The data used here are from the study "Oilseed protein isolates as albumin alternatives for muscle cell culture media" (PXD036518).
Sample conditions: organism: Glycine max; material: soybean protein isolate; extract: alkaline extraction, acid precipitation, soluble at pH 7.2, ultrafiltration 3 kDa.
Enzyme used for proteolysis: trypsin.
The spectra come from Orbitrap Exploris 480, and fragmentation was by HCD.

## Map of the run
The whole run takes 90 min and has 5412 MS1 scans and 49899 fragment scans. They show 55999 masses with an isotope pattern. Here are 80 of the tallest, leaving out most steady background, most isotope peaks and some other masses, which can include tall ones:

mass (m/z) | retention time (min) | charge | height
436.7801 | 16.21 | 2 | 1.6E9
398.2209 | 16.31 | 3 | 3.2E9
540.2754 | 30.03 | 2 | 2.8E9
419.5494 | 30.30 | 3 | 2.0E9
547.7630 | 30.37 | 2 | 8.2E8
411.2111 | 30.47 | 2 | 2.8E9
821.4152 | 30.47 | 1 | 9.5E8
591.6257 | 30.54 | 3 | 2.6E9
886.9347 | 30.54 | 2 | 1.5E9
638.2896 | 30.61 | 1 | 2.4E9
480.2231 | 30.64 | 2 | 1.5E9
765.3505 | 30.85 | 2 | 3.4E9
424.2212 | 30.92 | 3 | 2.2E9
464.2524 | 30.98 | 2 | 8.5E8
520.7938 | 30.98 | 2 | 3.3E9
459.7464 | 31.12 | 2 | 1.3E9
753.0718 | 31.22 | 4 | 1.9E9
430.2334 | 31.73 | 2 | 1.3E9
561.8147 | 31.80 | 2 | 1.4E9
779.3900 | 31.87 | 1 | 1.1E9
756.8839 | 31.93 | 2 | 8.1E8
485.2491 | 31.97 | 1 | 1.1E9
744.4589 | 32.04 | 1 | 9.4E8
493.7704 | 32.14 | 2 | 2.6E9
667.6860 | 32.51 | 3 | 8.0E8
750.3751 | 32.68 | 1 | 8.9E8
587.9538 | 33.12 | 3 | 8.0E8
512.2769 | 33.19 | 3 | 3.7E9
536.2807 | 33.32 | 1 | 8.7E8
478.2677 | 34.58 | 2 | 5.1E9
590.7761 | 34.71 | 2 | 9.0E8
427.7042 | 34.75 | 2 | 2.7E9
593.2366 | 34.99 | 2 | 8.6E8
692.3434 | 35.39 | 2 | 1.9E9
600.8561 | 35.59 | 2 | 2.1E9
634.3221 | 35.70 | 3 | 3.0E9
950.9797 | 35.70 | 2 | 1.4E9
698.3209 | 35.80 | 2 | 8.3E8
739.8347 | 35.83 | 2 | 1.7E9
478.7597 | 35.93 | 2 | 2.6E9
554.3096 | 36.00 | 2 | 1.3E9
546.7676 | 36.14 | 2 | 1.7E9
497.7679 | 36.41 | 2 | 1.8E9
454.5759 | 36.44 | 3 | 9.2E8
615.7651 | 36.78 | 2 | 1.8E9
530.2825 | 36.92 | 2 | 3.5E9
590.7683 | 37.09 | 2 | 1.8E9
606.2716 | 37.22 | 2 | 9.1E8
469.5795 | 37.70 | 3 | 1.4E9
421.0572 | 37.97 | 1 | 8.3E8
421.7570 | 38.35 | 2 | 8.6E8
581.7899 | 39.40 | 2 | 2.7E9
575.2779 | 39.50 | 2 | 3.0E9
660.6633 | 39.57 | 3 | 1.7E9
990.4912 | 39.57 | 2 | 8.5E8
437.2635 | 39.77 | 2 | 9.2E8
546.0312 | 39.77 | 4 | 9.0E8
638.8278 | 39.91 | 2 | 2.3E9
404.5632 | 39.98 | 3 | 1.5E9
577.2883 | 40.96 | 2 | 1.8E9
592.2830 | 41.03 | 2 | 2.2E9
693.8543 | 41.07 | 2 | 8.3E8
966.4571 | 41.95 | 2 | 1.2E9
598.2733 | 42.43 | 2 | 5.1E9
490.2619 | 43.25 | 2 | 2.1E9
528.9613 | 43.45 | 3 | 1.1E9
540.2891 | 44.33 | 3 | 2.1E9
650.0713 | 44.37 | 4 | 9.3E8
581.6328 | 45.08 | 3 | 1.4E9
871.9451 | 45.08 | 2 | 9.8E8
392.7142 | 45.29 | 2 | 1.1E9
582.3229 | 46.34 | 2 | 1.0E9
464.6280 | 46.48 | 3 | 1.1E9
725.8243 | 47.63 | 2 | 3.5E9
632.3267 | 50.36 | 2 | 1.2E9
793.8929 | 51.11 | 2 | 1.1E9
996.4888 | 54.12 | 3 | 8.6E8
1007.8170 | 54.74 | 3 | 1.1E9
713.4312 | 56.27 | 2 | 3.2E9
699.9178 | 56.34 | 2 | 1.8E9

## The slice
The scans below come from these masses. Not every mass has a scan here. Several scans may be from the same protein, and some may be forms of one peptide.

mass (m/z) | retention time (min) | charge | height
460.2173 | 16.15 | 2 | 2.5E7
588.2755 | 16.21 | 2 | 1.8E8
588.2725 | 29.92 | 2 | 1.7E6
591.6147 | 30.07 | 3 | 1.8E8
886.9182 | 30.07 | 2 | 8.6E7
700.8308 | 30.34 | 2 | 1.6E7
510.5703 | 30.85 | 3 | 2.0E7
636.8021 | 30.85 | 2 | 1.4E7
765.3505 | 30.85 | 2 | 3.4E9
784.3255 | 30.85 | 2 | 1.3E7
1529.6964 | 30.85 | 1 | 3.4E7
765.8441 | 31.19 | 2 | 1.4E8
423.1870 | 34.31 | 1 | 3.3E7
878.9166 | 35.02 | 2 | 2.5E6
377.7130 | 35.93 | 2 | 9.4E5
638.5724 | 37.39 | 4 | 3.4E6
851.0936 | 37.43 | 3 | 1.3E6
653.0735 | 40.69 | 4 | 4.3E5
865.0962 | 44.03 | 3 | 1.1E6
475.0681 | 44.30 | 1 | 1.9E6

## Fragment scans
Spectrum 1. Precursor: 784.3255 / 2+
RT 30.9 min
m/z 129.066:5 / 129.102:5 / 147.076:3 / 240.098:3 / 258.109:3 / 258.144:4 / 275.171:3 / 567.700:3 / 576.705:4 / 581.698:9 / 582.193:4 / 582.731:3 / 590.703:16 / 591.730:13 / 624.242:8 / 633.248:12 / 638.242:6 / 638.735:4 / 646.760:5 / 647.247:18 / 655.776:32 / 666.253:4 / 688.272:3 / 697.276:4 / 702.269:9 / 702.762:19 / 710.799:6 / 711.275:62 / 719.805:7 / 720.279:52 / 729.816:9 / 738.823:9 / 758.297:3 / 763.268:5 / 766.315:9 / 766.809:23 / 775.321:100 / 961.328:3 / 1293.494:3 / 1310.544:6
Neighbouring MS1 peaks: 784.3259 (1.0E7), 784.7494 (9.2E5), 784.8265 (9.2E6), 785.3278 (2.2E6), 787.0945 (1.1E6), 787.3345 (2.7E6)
Possible peptides:
1) EQPQQNEC[+57.0215]QIQK with a calcium ion in place of two protons (+37.947 Da) (unlocalised), doubtful, 35%
Protein: Glycinin G1 (GY1, P04776), if the peptide is right
Marked peaks: {"y1-H2O": 129.102, "b2-H2O": 240.098, "b2": 258.109, "y2-NH3": 258.144, "y2": 275.171, "y10++": 655.776, "y11-H2O++": 710.799, "y11++": 719.805, "prec-H2O++": 775.321, "b10": 1293.494, "y10": 1310.544}

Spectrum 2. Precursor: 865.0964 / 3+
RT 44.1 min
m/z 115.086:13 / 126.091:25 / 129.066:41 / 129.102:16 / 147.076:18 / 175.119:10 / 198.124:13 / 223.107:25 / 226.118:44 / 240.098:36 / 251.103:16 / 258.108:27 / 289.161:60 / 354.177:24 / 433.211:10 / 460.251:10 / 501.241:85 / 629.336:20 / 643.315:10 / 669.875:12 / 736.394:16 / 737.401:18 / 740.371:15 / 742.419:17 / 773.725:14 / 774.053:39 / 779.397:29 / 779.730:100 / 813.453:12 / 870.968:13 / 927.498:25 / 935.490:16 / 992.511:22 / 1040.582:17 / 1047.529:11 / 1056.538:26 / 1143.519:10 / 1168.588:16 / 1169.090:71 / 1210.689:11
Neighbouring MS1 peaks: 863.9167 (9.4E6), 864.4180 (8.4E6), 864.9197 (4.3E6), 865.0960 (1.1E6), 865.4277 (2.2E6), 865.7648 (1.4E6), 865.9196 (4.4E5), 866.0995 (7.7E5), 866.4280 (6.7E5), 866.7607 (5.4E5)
Possible peptides:
1) EQPQQNEC[+57.0215]QIQK[+42.0106]LNALKPDNR, fairly confident, 90%
Protein: Glycinin G1 (GY1, P04776)
Marked peaks: {"K(ac)-NH3 immonium": 126.091, "y1": 175.119, "b2-H2O": 240.098, "b2": 258.108, "y2": 289.161, "internal QPQ": 354.177, "y4": 501.241, "y5": 629.336, "y11++": 669.875, "y6": 742.419, "y19+++": 779.397, "y7": 813.453, "y8": 927.498, "y9": 1040.582, "y17-NH3++": 1047.529, "y19++": 1168.588, "y10": 1210.689}

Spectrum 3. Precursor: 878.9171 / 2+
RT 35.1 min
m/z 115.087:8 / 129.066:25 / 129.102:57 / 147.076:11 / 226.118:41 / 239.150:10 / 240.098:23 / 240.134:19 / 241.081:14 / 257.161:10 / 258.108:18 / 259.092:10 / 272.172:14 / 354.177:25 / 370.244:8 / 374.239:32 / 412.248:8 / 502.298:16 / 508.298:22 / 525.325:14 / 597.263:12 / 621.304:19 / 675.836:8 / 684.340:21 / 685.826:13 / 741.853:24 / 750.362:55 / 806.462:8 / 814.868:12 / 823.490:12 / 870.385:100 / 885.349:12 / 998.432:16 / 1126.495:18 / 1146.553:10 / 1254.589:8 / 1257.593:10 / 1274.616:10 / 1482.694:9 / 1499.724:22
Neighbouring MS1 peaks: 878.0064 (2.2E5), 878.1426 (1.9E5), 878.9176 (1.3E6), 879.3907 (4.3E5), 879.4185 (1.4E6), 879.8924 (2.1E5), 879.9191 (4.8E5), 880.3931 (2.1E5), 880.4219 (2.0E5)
Relative to scan 2, the neutral mass is about 836.45 Da lighter. Shared peaks include scan 2's b2. Shifted by that mass, divided by the ion's charge: scan 2's y10 to 374.239 (y3 here), y19++ to 750.362 (y12++ here).
Possible peptides:
1) EQPQQNEC[+57.0215]QIQKLN, fairly confident, 90%
Protein: Glycinin G1 (GY1, P04776)
Marked peaks: {"b2-H2O": 240.098, "b2-NH3": 241.081, "b2": 258.108, "internal QPQ": 354.177, "internal IQK": 370.244, "y3": 374.239, "y4": 502.298, "internal PQQNE": 597.263, "y12-NH3++": 741.853, "y12++": 750.362, "y9": 1146.553, "y10-NH3": 1257.593, "y10": 1274.616, "y12-NH3": 1482.694, "y12": 1499.724}

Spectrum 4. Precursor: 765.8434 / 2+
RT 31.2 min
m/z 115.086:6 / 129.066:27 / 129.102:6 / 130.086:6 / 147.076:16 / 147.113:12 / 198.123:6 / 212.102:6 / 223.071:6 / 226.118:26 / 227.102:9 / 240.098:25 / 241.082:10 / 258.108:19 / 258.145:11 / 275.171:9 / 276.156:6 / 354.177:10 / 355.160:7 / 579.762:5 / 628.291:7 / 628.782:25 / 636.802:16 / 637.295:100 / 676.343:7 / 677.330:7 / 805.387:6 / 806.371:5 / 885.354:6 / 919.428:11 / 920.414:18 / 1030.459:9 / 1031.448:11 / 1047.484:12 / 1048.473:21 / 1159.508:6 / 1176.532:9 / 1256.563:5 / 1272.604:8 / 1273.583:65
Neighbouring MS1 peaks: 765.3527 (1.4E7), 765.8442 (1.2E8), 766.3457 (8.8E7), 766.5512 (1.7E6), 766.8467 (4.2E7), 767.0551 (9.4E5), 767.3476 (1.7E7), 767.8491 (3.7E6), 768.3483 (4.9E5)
Possible peptides:
1) EQPQQN[+0.9840]EC[+57.0215]QIQK, tentative, 45%
2) EQPQQNEC[+57.0215]QIQ[+0.9840]K, doubtful, 30%
3) EQPQQNEC[+57.0215]Q[+0.9840]IQK, doubtful, 20%
Same sequence; the site is what is uncertain.
Protein: Glycinin G1 (GY1, P04776)
Marked peaks under the best match: {"y1-H2O": 129.102, "y1-NH3": 130.086, "y1": 147.113, "internal QP-CO": 198.123, "internal QP": 226.118, "b2-H2O": 240.098, "b2-NH3": 241.082, "b2": 258.108, "y2-NH3": 258.145, "y2": 275.171, "internal QPQ": 354.177, "b3": 355.160, "y9-H2O++": 579.762, "y10-H2O++": 628.291, "y10-NH3++": 628.782, "y10++": 637.295, "y5": 676.343, "y6": 805.387, "y7": 920.414, "y8-H2O": 1030.459, "y8-NH3": 1031.448, "y8": 1048.473, "y9-NH3": 1159.508, "y9": 1176.532, "y10-NH3": 1256.563, "y10": 1273.583}

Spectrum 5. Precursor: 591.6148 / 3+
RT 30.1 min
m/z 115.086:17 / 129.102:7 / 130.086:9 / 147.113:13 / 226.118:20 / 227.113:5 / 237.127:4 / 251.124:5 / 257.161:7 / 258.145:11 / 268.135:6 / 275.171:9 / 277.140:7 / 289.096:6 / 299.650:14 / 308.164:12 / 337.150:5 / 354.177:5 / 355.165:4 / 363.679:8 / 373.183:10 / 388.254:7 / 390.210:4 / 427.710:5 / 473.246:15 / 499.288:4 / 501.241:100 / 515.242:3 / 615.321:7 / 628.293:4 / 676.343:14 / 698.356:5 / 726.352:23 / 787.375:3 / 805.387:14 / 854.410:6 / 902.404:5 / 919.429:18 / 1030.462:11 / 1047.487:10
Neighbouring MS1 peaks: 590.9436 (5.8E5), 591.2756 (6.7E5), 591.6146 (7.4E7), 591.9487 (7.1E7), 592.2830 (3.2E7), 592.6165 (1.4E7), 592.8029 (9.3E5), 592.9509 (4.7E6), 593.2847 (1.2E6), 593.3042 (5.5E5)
Possible peptides:
1) SREQPQQNEC[+57.0215]QIQK, confident, 99%
Protein: Glycinin G1 (GY1, P04776)
Marked peaks: {"y1-H2O": 129.102, "y1-NH3": 130.086, "y1": 147.113, "internal QP": 226.118, "b2-NH3": 227.113, "b4++": 251.124, "y2-H2O": 257.161, "y2-NH3": 258.145, "y2": 275.171, "internal C[+57.0215]Q": 289.096, "b5++": 299.650, "internal QPQ": 354.177, "b6-NH3++": 355.165, "b6++": 363.679, "b3": 373.183, "y3": 388.254, "b7++": 427.710, "a4": 473.246, "y4-NH3": 499.288, "b4": 501.241, "y8-H2O++": 515.242, "y10-NH3++": 628.293, "y5": 676.343, "a6": 698.356, "b6": 726.352, "y6-H2O": 787.375, "y6": 805.387, "b7": 854.410, "y7-NH3": 902.404, "y7": 919.429, "y8-NH3": 1030.462, "y8": 1047.487}

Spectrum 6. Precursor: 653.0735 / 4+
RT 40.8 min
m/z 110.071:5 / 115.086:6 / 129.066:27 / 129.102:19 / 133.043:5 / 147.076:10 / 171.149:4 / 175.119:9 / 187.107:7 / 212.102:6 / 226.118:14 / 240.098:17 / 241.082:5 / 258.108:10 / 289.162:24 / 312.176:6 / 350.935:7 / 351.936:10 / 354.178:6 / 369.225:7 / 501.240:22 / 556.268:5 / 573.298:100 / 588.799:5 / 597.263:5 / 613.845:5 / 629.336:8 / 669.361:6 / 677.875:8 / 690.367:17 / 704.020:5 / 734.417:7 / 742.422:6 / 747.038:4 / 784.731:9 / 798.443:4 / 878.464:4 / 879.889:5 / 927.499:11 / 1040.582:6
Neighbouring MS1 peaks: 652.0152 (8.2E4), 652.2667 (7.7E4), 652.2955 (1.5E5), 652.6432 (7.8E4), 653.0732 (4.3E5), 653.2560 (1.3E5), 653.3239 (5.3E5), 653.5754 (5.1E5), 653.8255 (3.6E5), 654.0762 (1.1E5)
Against scan 2, this peptide measures about 16.00 Da heavier. Shared peaks include scan 2's b2, y1, y2, y4, y5, y6, y8 and y9. Shifted by that mass, divided by the ion's charge: scan 2's y11++ to 677.875, y19+++ to 784.731.
Possible peptides:
1) EQPQQNEC[+57.0215]QIQK[+58.0055]LNALKPDNR, leaning, 75%
Protein: Glycinin G1 (GY1, P04776), if the peptide is right
Marked peaks: {"C(cam) immonium": 133.043, "y1": 175.119, "b2-H2O": 240.098, "b2-NH3": 241.082, "b2": 258.108, "y2": 289.162, "internal QPQ": 354.178, "y4": 501.240, "y19++++": 588.799, "internal PQQNE": 597.263, "y10++": 613.845, "y5": 629.336, "y11-NH3++": 669.361, "y11++": 677.875, "y12++": 734.417, "y6": 742.422, "y19+++": 784.731, "y13++": 798.443, "y14++": 878.464, "y8": 927.499, "y9": 1040.582}

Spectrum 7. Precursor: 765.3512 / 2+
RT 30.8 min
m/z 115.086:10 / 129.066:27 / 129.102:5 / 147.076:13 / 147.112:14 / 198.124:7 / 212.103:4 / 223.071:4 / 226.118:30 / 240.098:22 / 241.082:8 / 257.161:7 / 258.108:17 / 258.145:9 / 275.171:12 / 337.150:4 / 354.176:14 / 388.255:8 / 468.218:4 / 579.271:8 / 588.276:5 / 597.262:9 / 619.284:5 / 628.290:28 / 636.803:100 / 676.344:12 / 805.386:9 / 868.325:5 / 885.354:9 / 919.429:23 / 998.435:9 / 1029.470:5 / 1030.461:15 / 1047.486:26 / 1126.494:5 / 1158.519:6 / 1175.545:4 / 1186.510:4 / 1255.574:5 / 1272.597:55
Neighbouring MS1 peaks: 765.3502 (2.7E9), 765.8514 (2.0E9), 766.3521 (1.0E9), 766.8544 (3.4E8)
Against scan 3, the neutral mass is about 227.13 Da lighter. The peaks in common include that scan's b2. Moved by the same mass: that scan's y3 to 147.112 (y1 here), y4 to 275.171 (y2 here), y9 to 919.429 (y7 here), y10 to 1047.486 (y8 here), y12 to 1272.597 (y10 here).
Possible peptides:
1) EQPQQNEC[+57.0215]QIQK, confident, 99%
Protein: Glycinin G1 (GY1, P04776)
Marked peaks: {"y1-H2O": 129.102, "y1": 147.112, "internal QP-CO": 198.124, "internal QP": 226.118, "b2-H2O": 240.098, "b2-NH3": 241.082, "y2-H2O": 257.161, "b2": 258.108, "y2-NH3": 258.145, "y2": 275.171, "b3-H2O": 337.150, "internal QPQ": 354.176, "y3": 388.255, "internal PQQN": 468.218, "y9-H2O++": 579.271, "y9++": 588.276, "internal PQQNE": 597.262, "y10-NH3++": 628.290, "y10++": 636.803, "y5": 676.344, "y6": 805.386, "y7": 919.429, "y8-H2O": 1029.470, "y8-NH3": 1030.461, "y8": 1047.486, "y9-NH3": 1158.519, "y9": 1175.545, "y10-NH3": 1255.574, "y10": 1272.597}

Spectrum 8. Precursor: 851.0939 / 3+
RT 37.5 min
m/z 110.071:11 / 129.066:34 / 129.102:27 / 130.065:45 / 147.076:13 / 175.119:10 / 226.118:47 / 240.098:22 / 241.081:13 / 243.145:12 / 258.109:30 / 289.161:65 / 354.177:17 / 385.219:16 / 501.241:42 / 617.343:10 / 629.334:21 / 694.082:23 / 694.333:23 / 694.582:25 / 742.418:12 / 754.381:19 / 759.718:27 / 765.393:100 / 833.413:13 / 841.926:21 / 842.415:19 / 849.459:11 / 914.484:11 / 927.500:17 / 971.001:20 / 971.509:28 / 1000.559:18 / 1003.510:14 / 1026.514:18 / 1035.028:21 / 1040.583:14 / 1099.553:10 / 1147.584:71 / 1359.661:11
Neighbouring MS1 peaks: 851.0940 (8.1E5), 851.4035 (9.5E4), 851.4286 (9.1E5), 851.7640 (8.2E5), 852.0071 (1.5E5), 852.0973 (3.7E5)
Against scan 2, the neutral mass is about 42.01 Da lighter. Shared peaks include that scan's b2, y1, y2, y4, y5, y6, y8 and y9. Shifted by that mass, divided by the ion's charge: that scan's y19++ to 1147.584, y19+++ to 765.393.
Possible peptides:
1) EQPQQNEC[+57.0215]QIQKLNALKPDNR, confident, 99%
Protein: Glycinin G1 (GY1, P04776)
Marked peaks: {"y1": 175.119, "b2-H2O": 240.098, "b2-NH3": 241.081, "b2": 258.109, "y2": 289.161, "internal QPQ": 354.177, "y4": 501.241, "y5": 629.334, "y6": 742.418, "y19+++": 765.393, "y14++": 849.459, "y8": 927.500, "y16++": 971.001, "y16++ 13C": 971.509, "y17-NH3++": 1026.514, "y17++": 1035.028, "y9": 1040.583, "y19++": 1147.584}

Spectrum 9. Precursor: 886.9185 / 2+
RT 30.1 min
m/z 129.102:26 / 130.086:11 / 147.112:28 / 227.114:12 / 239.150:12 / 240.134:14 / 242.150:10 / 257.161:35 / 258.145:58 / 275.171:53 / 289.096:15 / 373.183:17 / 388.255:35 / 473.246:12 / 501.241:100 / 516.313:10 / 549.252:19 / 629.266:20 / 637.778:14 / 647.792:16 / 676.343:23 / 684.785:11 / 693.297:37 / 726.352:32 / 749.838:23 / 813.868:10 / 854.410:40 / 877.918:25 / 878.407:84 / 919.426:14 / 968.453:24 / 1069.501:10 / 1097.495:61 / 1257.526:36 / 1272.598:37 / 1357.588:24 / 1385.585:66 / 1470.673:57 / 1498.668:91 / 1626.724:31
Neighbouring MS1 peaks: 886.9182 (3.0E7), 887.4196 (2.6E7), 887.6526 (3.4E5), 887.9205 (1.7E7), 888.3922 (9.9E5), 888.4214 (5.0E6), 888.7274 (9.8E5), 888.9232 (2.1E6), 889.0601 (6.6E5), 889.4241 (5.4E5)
The same neutral mass as scan 5, in a different charge state and at about the same time. Shared peaks include that scan's b4, b6, b7, y1, y2, y3, y5 and y7.
Possible peptides:
1) SREQPQQNEC[+57.0215]QIQK, confident, 99%
Protein: Glycinin G1 (GY1, P04776)
Marked peaks: {"y1-H2O": 129.102, "y1-NH3": 130.086, "y1": 147.112, "b2-NH3": 227.114, "internal QI": 242.150, "y2-H2O": 257.161, "y2-NH3": 258.145, "y2": 275.171, "internal C[+57.0215]Q": 289.096, "b3": 373.183, "y3": 388.255, "a4": 473.246, "b4": 501.241, "y4": 516.313, "b9++": 549.252, "b10++": 629.266, "y5": 676.343, "b11-NH3++": 684.785, "b11++": 693.297, "b6": 726.352, "b12++": 749.838, "b13++": 813.868, "b7": 854.410, "prec-H2O++": 877.918, "prec-NH3++": 878.407, "y7": 919.426, "b8": 968.453, "a9": 1069.501, "b9": 1097.495, "b10": 1257.526, "y10": 1272.598, "a11": 1357.588, "b11": 1385.585, "a12": 1470.673, "b12": 1498.668, "b13": 1626.724}

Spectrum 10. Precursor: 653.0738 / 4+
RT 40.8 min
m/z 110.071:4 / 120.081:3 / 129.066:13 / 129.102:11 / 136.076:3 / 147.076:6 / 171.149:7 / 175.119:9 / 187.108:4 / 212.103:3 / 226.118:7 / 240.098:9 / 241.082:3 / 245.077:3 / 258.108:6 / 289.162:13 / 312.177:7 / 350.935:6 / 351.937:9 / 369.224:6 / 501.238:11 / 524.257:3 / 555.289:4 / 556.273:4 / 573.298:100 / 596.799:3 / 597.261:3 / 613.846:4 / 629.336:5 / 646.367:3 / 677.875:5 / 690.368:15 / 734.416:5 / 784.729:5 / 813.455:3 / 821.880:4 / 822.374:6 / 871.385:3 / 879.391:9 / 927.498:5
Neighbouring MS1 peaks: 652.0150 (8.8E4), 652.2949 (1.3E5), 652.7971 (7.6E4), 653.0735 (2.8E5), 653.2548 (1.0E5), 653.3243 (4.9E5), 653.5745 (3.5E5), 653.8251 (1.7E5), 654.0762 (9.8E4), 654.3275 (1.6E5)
Compared with scan 8, the neutral mass is about 58.01 Da heavier. Shared peaks include that scan's b2, y1, y2, y4, y5 and y8. Moved by the same mass, divided by the ion's charge: that scan's y19+++ to 784.729.
Possible peptides:
1) EQPQQNEC[+57.0215]QIQK[+58.0055]LNALKPDNR, leaning, 70%
Protein: Glycinin G1 (GY1, P04776), if the peptide is right
Marked peaks: {"y1": 175.119, "b2-H2O": 240.098, "b2-NH3": 241.082, "b2": 258.108, "y2": 289.162, "y4": 501.238, "internal PQQNE": 597.261, "y10++": 613.846, "y5": 629.336, "y11++": 677.875, "y12++": 734.416, "y19+++": 784.729, "y7": 813.455, "y8": 927.498}

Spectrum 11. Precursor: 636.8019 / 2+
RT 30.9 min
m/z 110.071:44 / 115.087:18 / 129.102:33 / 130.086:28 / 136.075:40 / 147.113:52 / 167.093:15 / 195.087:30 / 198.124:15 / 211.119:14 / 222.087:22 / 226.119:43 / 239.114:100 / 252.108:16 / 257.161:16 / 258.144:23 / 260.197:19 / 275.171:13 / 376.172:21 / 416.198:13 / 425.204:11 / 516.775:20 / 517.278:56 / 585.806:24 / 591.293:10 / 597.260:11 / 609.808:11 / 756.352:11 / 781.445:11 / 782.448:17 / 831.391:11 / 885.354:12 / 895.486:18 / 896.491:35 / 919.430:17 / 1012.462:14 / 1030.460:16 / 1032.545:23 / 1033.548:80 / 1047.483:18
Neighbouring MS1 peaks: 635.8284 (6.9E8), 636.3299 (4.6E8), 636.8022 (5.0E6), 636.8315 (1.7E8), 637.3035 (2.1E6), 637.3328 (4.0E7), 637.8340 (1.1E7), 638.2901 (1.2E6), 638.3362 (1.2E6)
Against scan 7, the neutral mass is about 257.10 Da lighter. The two peak together, so the shorter may have broken off the longer in the ion source. Shared peaks include scan 7's y1, y2, y7 and y8.
Possible peptides:
1) PQQNEC[+57.0215]QIQK, confident, 99%
Protein: Glycinin G1 (GY1, P04776)
Marked peaks: {"y1-H2O": 129.102, "y1-NH3": 130.086, "y1": 147.113, "a2": 198.124, "b2": 226.119, "y2-H2O": 257.161, "y2-NH3": 258.144, "y2": 275.171, "b5": 597.260, "b7": 885.354, "y7": 919.430, "y8-NH3": 1030.460, "y8": 1047.483}

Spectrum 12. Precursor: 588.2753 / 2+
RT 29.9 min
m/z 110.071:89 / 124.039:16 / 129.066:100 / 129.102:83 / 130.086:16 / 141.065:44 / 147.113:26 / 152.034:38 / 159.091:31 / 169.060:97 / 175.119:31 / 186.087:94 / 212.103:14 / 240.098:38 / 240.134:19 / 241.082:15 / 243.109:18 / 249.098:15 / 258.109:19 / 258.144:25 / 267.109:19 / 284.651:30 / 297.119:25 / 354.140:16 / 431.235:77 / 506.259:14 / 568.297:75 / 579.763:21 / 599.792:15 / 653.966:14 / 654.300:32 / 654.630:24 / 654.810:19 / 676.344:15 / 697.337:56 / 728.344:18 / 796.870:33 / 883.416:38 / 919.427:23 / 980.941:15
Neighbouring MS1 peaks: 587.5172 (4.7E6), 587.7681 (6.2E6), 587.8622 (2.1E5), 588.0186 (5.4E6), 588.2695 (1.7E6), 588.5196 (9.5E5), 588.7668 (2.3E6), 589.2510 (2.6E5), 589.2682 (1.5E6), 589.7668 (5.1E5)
Compared with scan 7, the neutral mass is about 354.15 Da lighter. Shared peaks include scan 7's y1, y5 and y7.
Possible peptides:
1) QQNEC[+57.0215]QIQK, fairly confident, 85%
Protein: Glycinin G1 (GY1, P04776) (or a close relative)
Marked peaks: {"y1-H2O": 129.102, "y1-NH3": 130.086, "y1": 147.113, "b2-NH3": 240.098, "y2-NH3": 258.144, "b3-NH3": 354.140, "prec-NH3++": 579.763, "y5": 676.344, "y7": 919.427}

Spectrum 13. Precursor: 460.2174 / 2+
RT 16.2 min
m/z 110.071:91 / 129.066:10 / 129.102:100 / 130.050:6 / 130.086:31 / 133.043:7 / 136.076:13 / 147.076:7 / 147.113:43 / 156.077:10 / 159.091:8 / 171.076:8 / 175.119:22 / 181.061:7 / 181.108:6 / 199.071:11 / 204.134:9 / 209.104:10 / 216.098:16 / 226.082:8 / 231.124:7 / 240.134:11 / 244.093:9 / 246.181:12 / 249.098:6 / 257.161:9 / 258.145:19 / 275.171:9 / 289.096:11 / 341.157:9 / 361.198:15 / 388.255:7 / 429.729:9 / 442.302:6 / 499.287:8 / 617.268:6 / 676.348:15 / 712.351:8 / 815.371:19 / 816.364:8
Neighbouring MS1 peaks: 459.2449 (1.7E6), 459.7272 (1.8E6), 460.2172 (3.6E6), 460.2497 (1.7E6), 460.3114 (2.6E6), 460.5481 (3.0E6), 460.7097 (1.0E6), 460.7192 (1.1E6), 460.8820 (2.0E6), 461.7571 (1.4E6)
Relative to scan 11, this peptide measures about 353.17 Da lighter. Shared peaks include that scan's y1 and y2. Moved by the same mass: that scan's b5 to 244.093 (b2 here).
Possible peptides:
1) NEC[+57.0215]QIQK, confident, 98%
Protein: Glycinin G1 (GY1, P04776) (or a close relative)
Marked peaks: {"y1-H2O": 129.102, "y1-NH3": 130.086, "C(cam) immonium": 133.043, "y1": 147.113, "a2": 216.098, "b2-H2O": 226.082, "b2": 244.093, "y2-H2O": 257.161, "y2-NH3": 258.145, "y2": 275.171, "y3": 388.255, "y4-NH3": 499.287, "y5": 676.348}

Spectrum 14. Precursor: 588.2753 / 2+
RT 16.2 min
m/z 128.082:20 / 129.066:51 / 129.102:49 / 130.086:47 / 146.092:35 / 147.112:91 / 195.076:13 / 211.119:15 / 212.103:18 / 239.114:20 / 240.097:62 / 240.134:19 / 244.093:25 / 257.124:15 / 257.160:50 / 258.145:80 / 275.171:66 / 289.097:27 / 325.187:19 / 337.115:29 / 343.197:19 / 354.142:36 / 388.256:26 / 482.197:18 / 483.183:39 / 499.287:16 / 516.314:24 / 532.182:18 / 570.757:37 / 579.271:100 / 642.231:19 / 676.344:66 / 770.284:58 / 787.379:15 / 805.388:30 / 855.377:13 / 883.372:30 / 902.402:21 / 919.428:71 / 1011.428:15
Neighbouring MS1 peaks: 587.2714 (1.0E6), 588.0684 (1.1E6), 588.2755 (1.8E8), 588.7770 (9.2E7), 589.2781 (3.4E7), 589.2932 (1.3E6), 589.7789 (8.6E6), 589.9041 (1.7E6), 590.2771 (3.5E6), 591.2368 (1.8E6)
The same precursor as scan 12, but 14 min earlier. The peaks in common include that scan's y1, y5 and y7.
Possible peptides:
1) QQNEC[+57.0215]QIQK, confident, 99%
Protein: Glycinin G1 (GY1, P04776) (or a close relative)
Marked peaks: {"y1-H2O": 129.102, "y1-NH3": 130.086, "y1": 147.112, "b2-H2O": 239.114, "b2-NH3": 240.097, "internal NE": 244.093, "b2": 257.124, "y2-H2O": 257.160, "y2-NH3": 258.145, "y2": 275.171, "internal C[+57.0215]Q": 289.097, "b3-NH3": 354.142, "y3": 388.256, "b4-H2O": 482.197, "b4-NH3": 483.183, "y4-NH3": 499.287, "y4": 516.314, "internal QNEC[+57.0215]": 532.182, "prec-H2O++": 579.271, "b5-H2O": 642.231, "y5": 676.344, "b6-H2O": 770.284, "y6-H2O": 787.379, "y6": 805.388, "b7-H2O": 883.372, "y7-NH3": 902.402, "y7": 919.428, "b8-H2O": 1011.428}

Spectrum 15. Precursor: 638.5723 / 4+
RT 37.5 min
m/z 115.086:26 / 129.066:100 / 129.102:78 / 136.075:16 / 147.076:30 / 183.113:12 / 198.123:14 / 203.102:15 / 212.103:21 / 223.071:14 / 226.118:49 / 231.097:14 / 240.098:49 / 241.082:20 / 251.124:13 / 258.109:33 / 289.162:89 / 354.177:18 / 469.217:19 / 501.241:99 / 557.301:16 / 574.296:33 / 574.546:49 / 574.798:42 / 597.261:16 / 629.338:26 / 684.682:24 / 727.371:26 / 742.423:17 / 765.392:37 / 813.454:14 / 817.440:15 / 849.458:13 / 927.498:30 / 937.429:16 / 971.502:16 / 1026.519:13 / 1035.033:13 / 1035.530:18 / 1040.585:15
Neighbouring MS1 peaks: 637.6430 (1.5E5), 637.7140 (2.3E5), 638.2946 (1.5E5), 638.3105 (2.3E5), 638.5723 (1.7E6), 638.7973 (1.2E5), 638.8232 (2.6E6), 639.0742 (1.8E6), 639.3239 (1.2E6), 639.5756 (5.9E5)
The same neutral mass as scan 8, in a different charge state and at about the same time. Recurring here: that scan's y4, y5, y6, y8, y9, y14++, y17++ and y19+++.
Possible peptides:
1) EQPQQNEC[+57.0215]QIQKLNALKPDNR, confident, 99%
Protein: Glycinin G1 (GY1, P04776)
Marked peaks: {"internal QP-CO": 198.123, "internal QP": 226.118, "b2-H2O": 240.098, "b2-NH3": 241.082, "y4++": 251.124, "b2": 258.109, "y2": 289.162, "internal QPQ": 354.177, "y4": 501.241, "y19++++": 574.296, "y19++++ 13C": 574.546, "y19++++ 13C2": 574.798, "internal PQQNE": 597.261, "y5": 629.338, "y6": 742.423, "y19+++": 765.392, "y7": 813.454, "y14++": 849.458, "y8": 927.498, "y17-NH3++": 1026.519, "y17++": 1035.033, "y17++ 13C": 1035.530, "y9": 1040.585}

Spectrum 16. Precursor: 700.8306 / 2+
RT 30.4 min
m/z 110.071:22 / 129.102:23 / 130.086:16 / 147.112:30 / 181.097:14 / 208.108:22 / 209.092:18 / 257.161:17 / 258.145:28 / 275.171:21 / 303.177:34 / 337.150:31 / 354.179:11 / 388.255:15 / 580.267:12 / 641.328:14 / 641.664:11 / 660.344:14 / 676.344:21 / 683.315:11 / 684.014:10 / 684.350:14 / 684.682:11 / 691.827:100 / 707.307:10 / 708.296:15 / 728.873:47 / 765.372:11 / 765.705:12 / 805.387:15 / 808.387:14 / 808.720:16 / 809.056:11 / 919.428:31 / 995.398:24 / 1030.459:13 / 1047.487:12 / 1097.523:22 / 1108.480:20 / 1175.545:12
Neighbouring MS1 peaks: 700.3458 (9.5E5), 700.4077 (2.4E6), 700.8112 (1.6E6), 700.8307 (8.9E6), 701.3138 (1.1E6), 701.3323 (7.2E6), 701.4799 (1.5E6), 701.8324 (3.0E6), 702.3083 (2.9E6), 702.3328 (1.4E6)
Against scan 11, this peptide measures about 128.06 Da heavier. Recurring here: scan 11's y1, y2, y7 and y8. Shifted by that mass: that scan's b2 to 354.179 (b3 here).
Possible peptides:
1) QPQQNEC[+57.0215]QIQK, confident, 99%
Protein: Glycinin G1 (GY1, P04776)
Marked peaks: {"y1-H2O": 129.102, "y1-NH3": 130.086, "y1": 147.112, "b2-H2O": 208.108, "b2-NH3": 209.092, "y2-H2O": 257.161, "y2-NH3": 258.145, "y2": 275.171, "b3-NH3": 337.150, "b3": 354.179, "y3": 388.255, "y5": 676.344, "prec-H2O++": 691.827, "b6-H2O": 707.307, "b6-NH3": 708.296, "y6": 805.387, "y7": 919.428, "b8-H2O": 995.398, "y8-NH3": 1030.459, "y8": 1047.487, "b9-H2O": 1108.480, "y9": 1175.545}

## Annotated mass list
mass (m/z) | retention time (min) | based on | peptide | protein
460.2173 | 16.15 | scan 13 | NEC[+57.0215]QIQK | GY1 (or a close relative)
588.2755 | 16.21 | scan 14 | QQNEC[+57.0215]QIQK | GY1 (or a close relative)
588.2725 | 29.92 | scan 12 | QQNEC[+57.0215]QIQK | GY1 (or a close relative)
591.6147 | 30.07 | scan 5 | SREQPQQNEC[+57.0215]QIQK | GY1
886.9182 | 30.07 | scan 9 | SREQPQQNEC[+57.0215]QIQK | GY1
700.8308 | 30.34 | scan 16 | QPQQNEC[+57.0215]QIQK | GY1
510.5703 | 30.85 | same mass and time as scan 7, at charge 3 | EQPQQNEC[+57.0215]QIQK | GY1
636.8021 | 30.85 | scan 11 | PQQNEC[+57.0215]QIQK | GY1
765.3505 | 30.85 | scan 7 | EQPQQNEC[+57.0215]QIQK | GY1
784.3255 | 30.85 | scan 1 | EQPQQNEC[+57.0215]QIQK with a calcium ion in place of two protons (+37.947 Da) (unlocalised) (only a guess) | GY1, if the peptide is right
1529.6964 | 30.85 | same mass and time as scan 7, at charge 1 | EQPQQNEC[+57.0215]QIQK | GY1
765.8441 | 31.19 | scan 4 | EQPQQN[+0.9840]EC[+57.0215]QIQK (site uncertain) | GY1
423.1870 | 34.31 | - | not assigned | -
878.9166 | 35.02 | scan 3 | EQPQQNEC[+57.0215]QIQKLN | GY1
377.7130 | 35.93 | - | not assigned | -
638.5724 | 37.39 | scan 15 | EQPQQNEC[+57.0215]QIQKLNALKPDNR | GY1
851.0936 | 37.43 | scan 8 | EQPQQNEC[+57.0215]QIQKLNALKPDNR | GY1
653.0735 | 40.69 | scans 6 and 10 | EQPQQNEC[+57.0215]QIQK[+58.0055]LNALKPDNR (uncertain) | GY1, if the peptide is right
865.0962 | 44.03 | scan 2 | EQPQQNEC[+57.0215]QIQK[+42.0106]LNALKPDNR | GY1
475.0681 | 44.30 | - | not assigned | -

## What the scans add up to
- Scans 2, 3, 4, 5, 7, 8, 9, 11, 12, 13, 14, 15 and 16: 8 peptides of Glycinin G1 (GY1, P04776). These scans cover residues 22-44 of its 495 residues. 2 of the peptides could also come from a close relative. Scans 1, 6 and 10 may belong here too.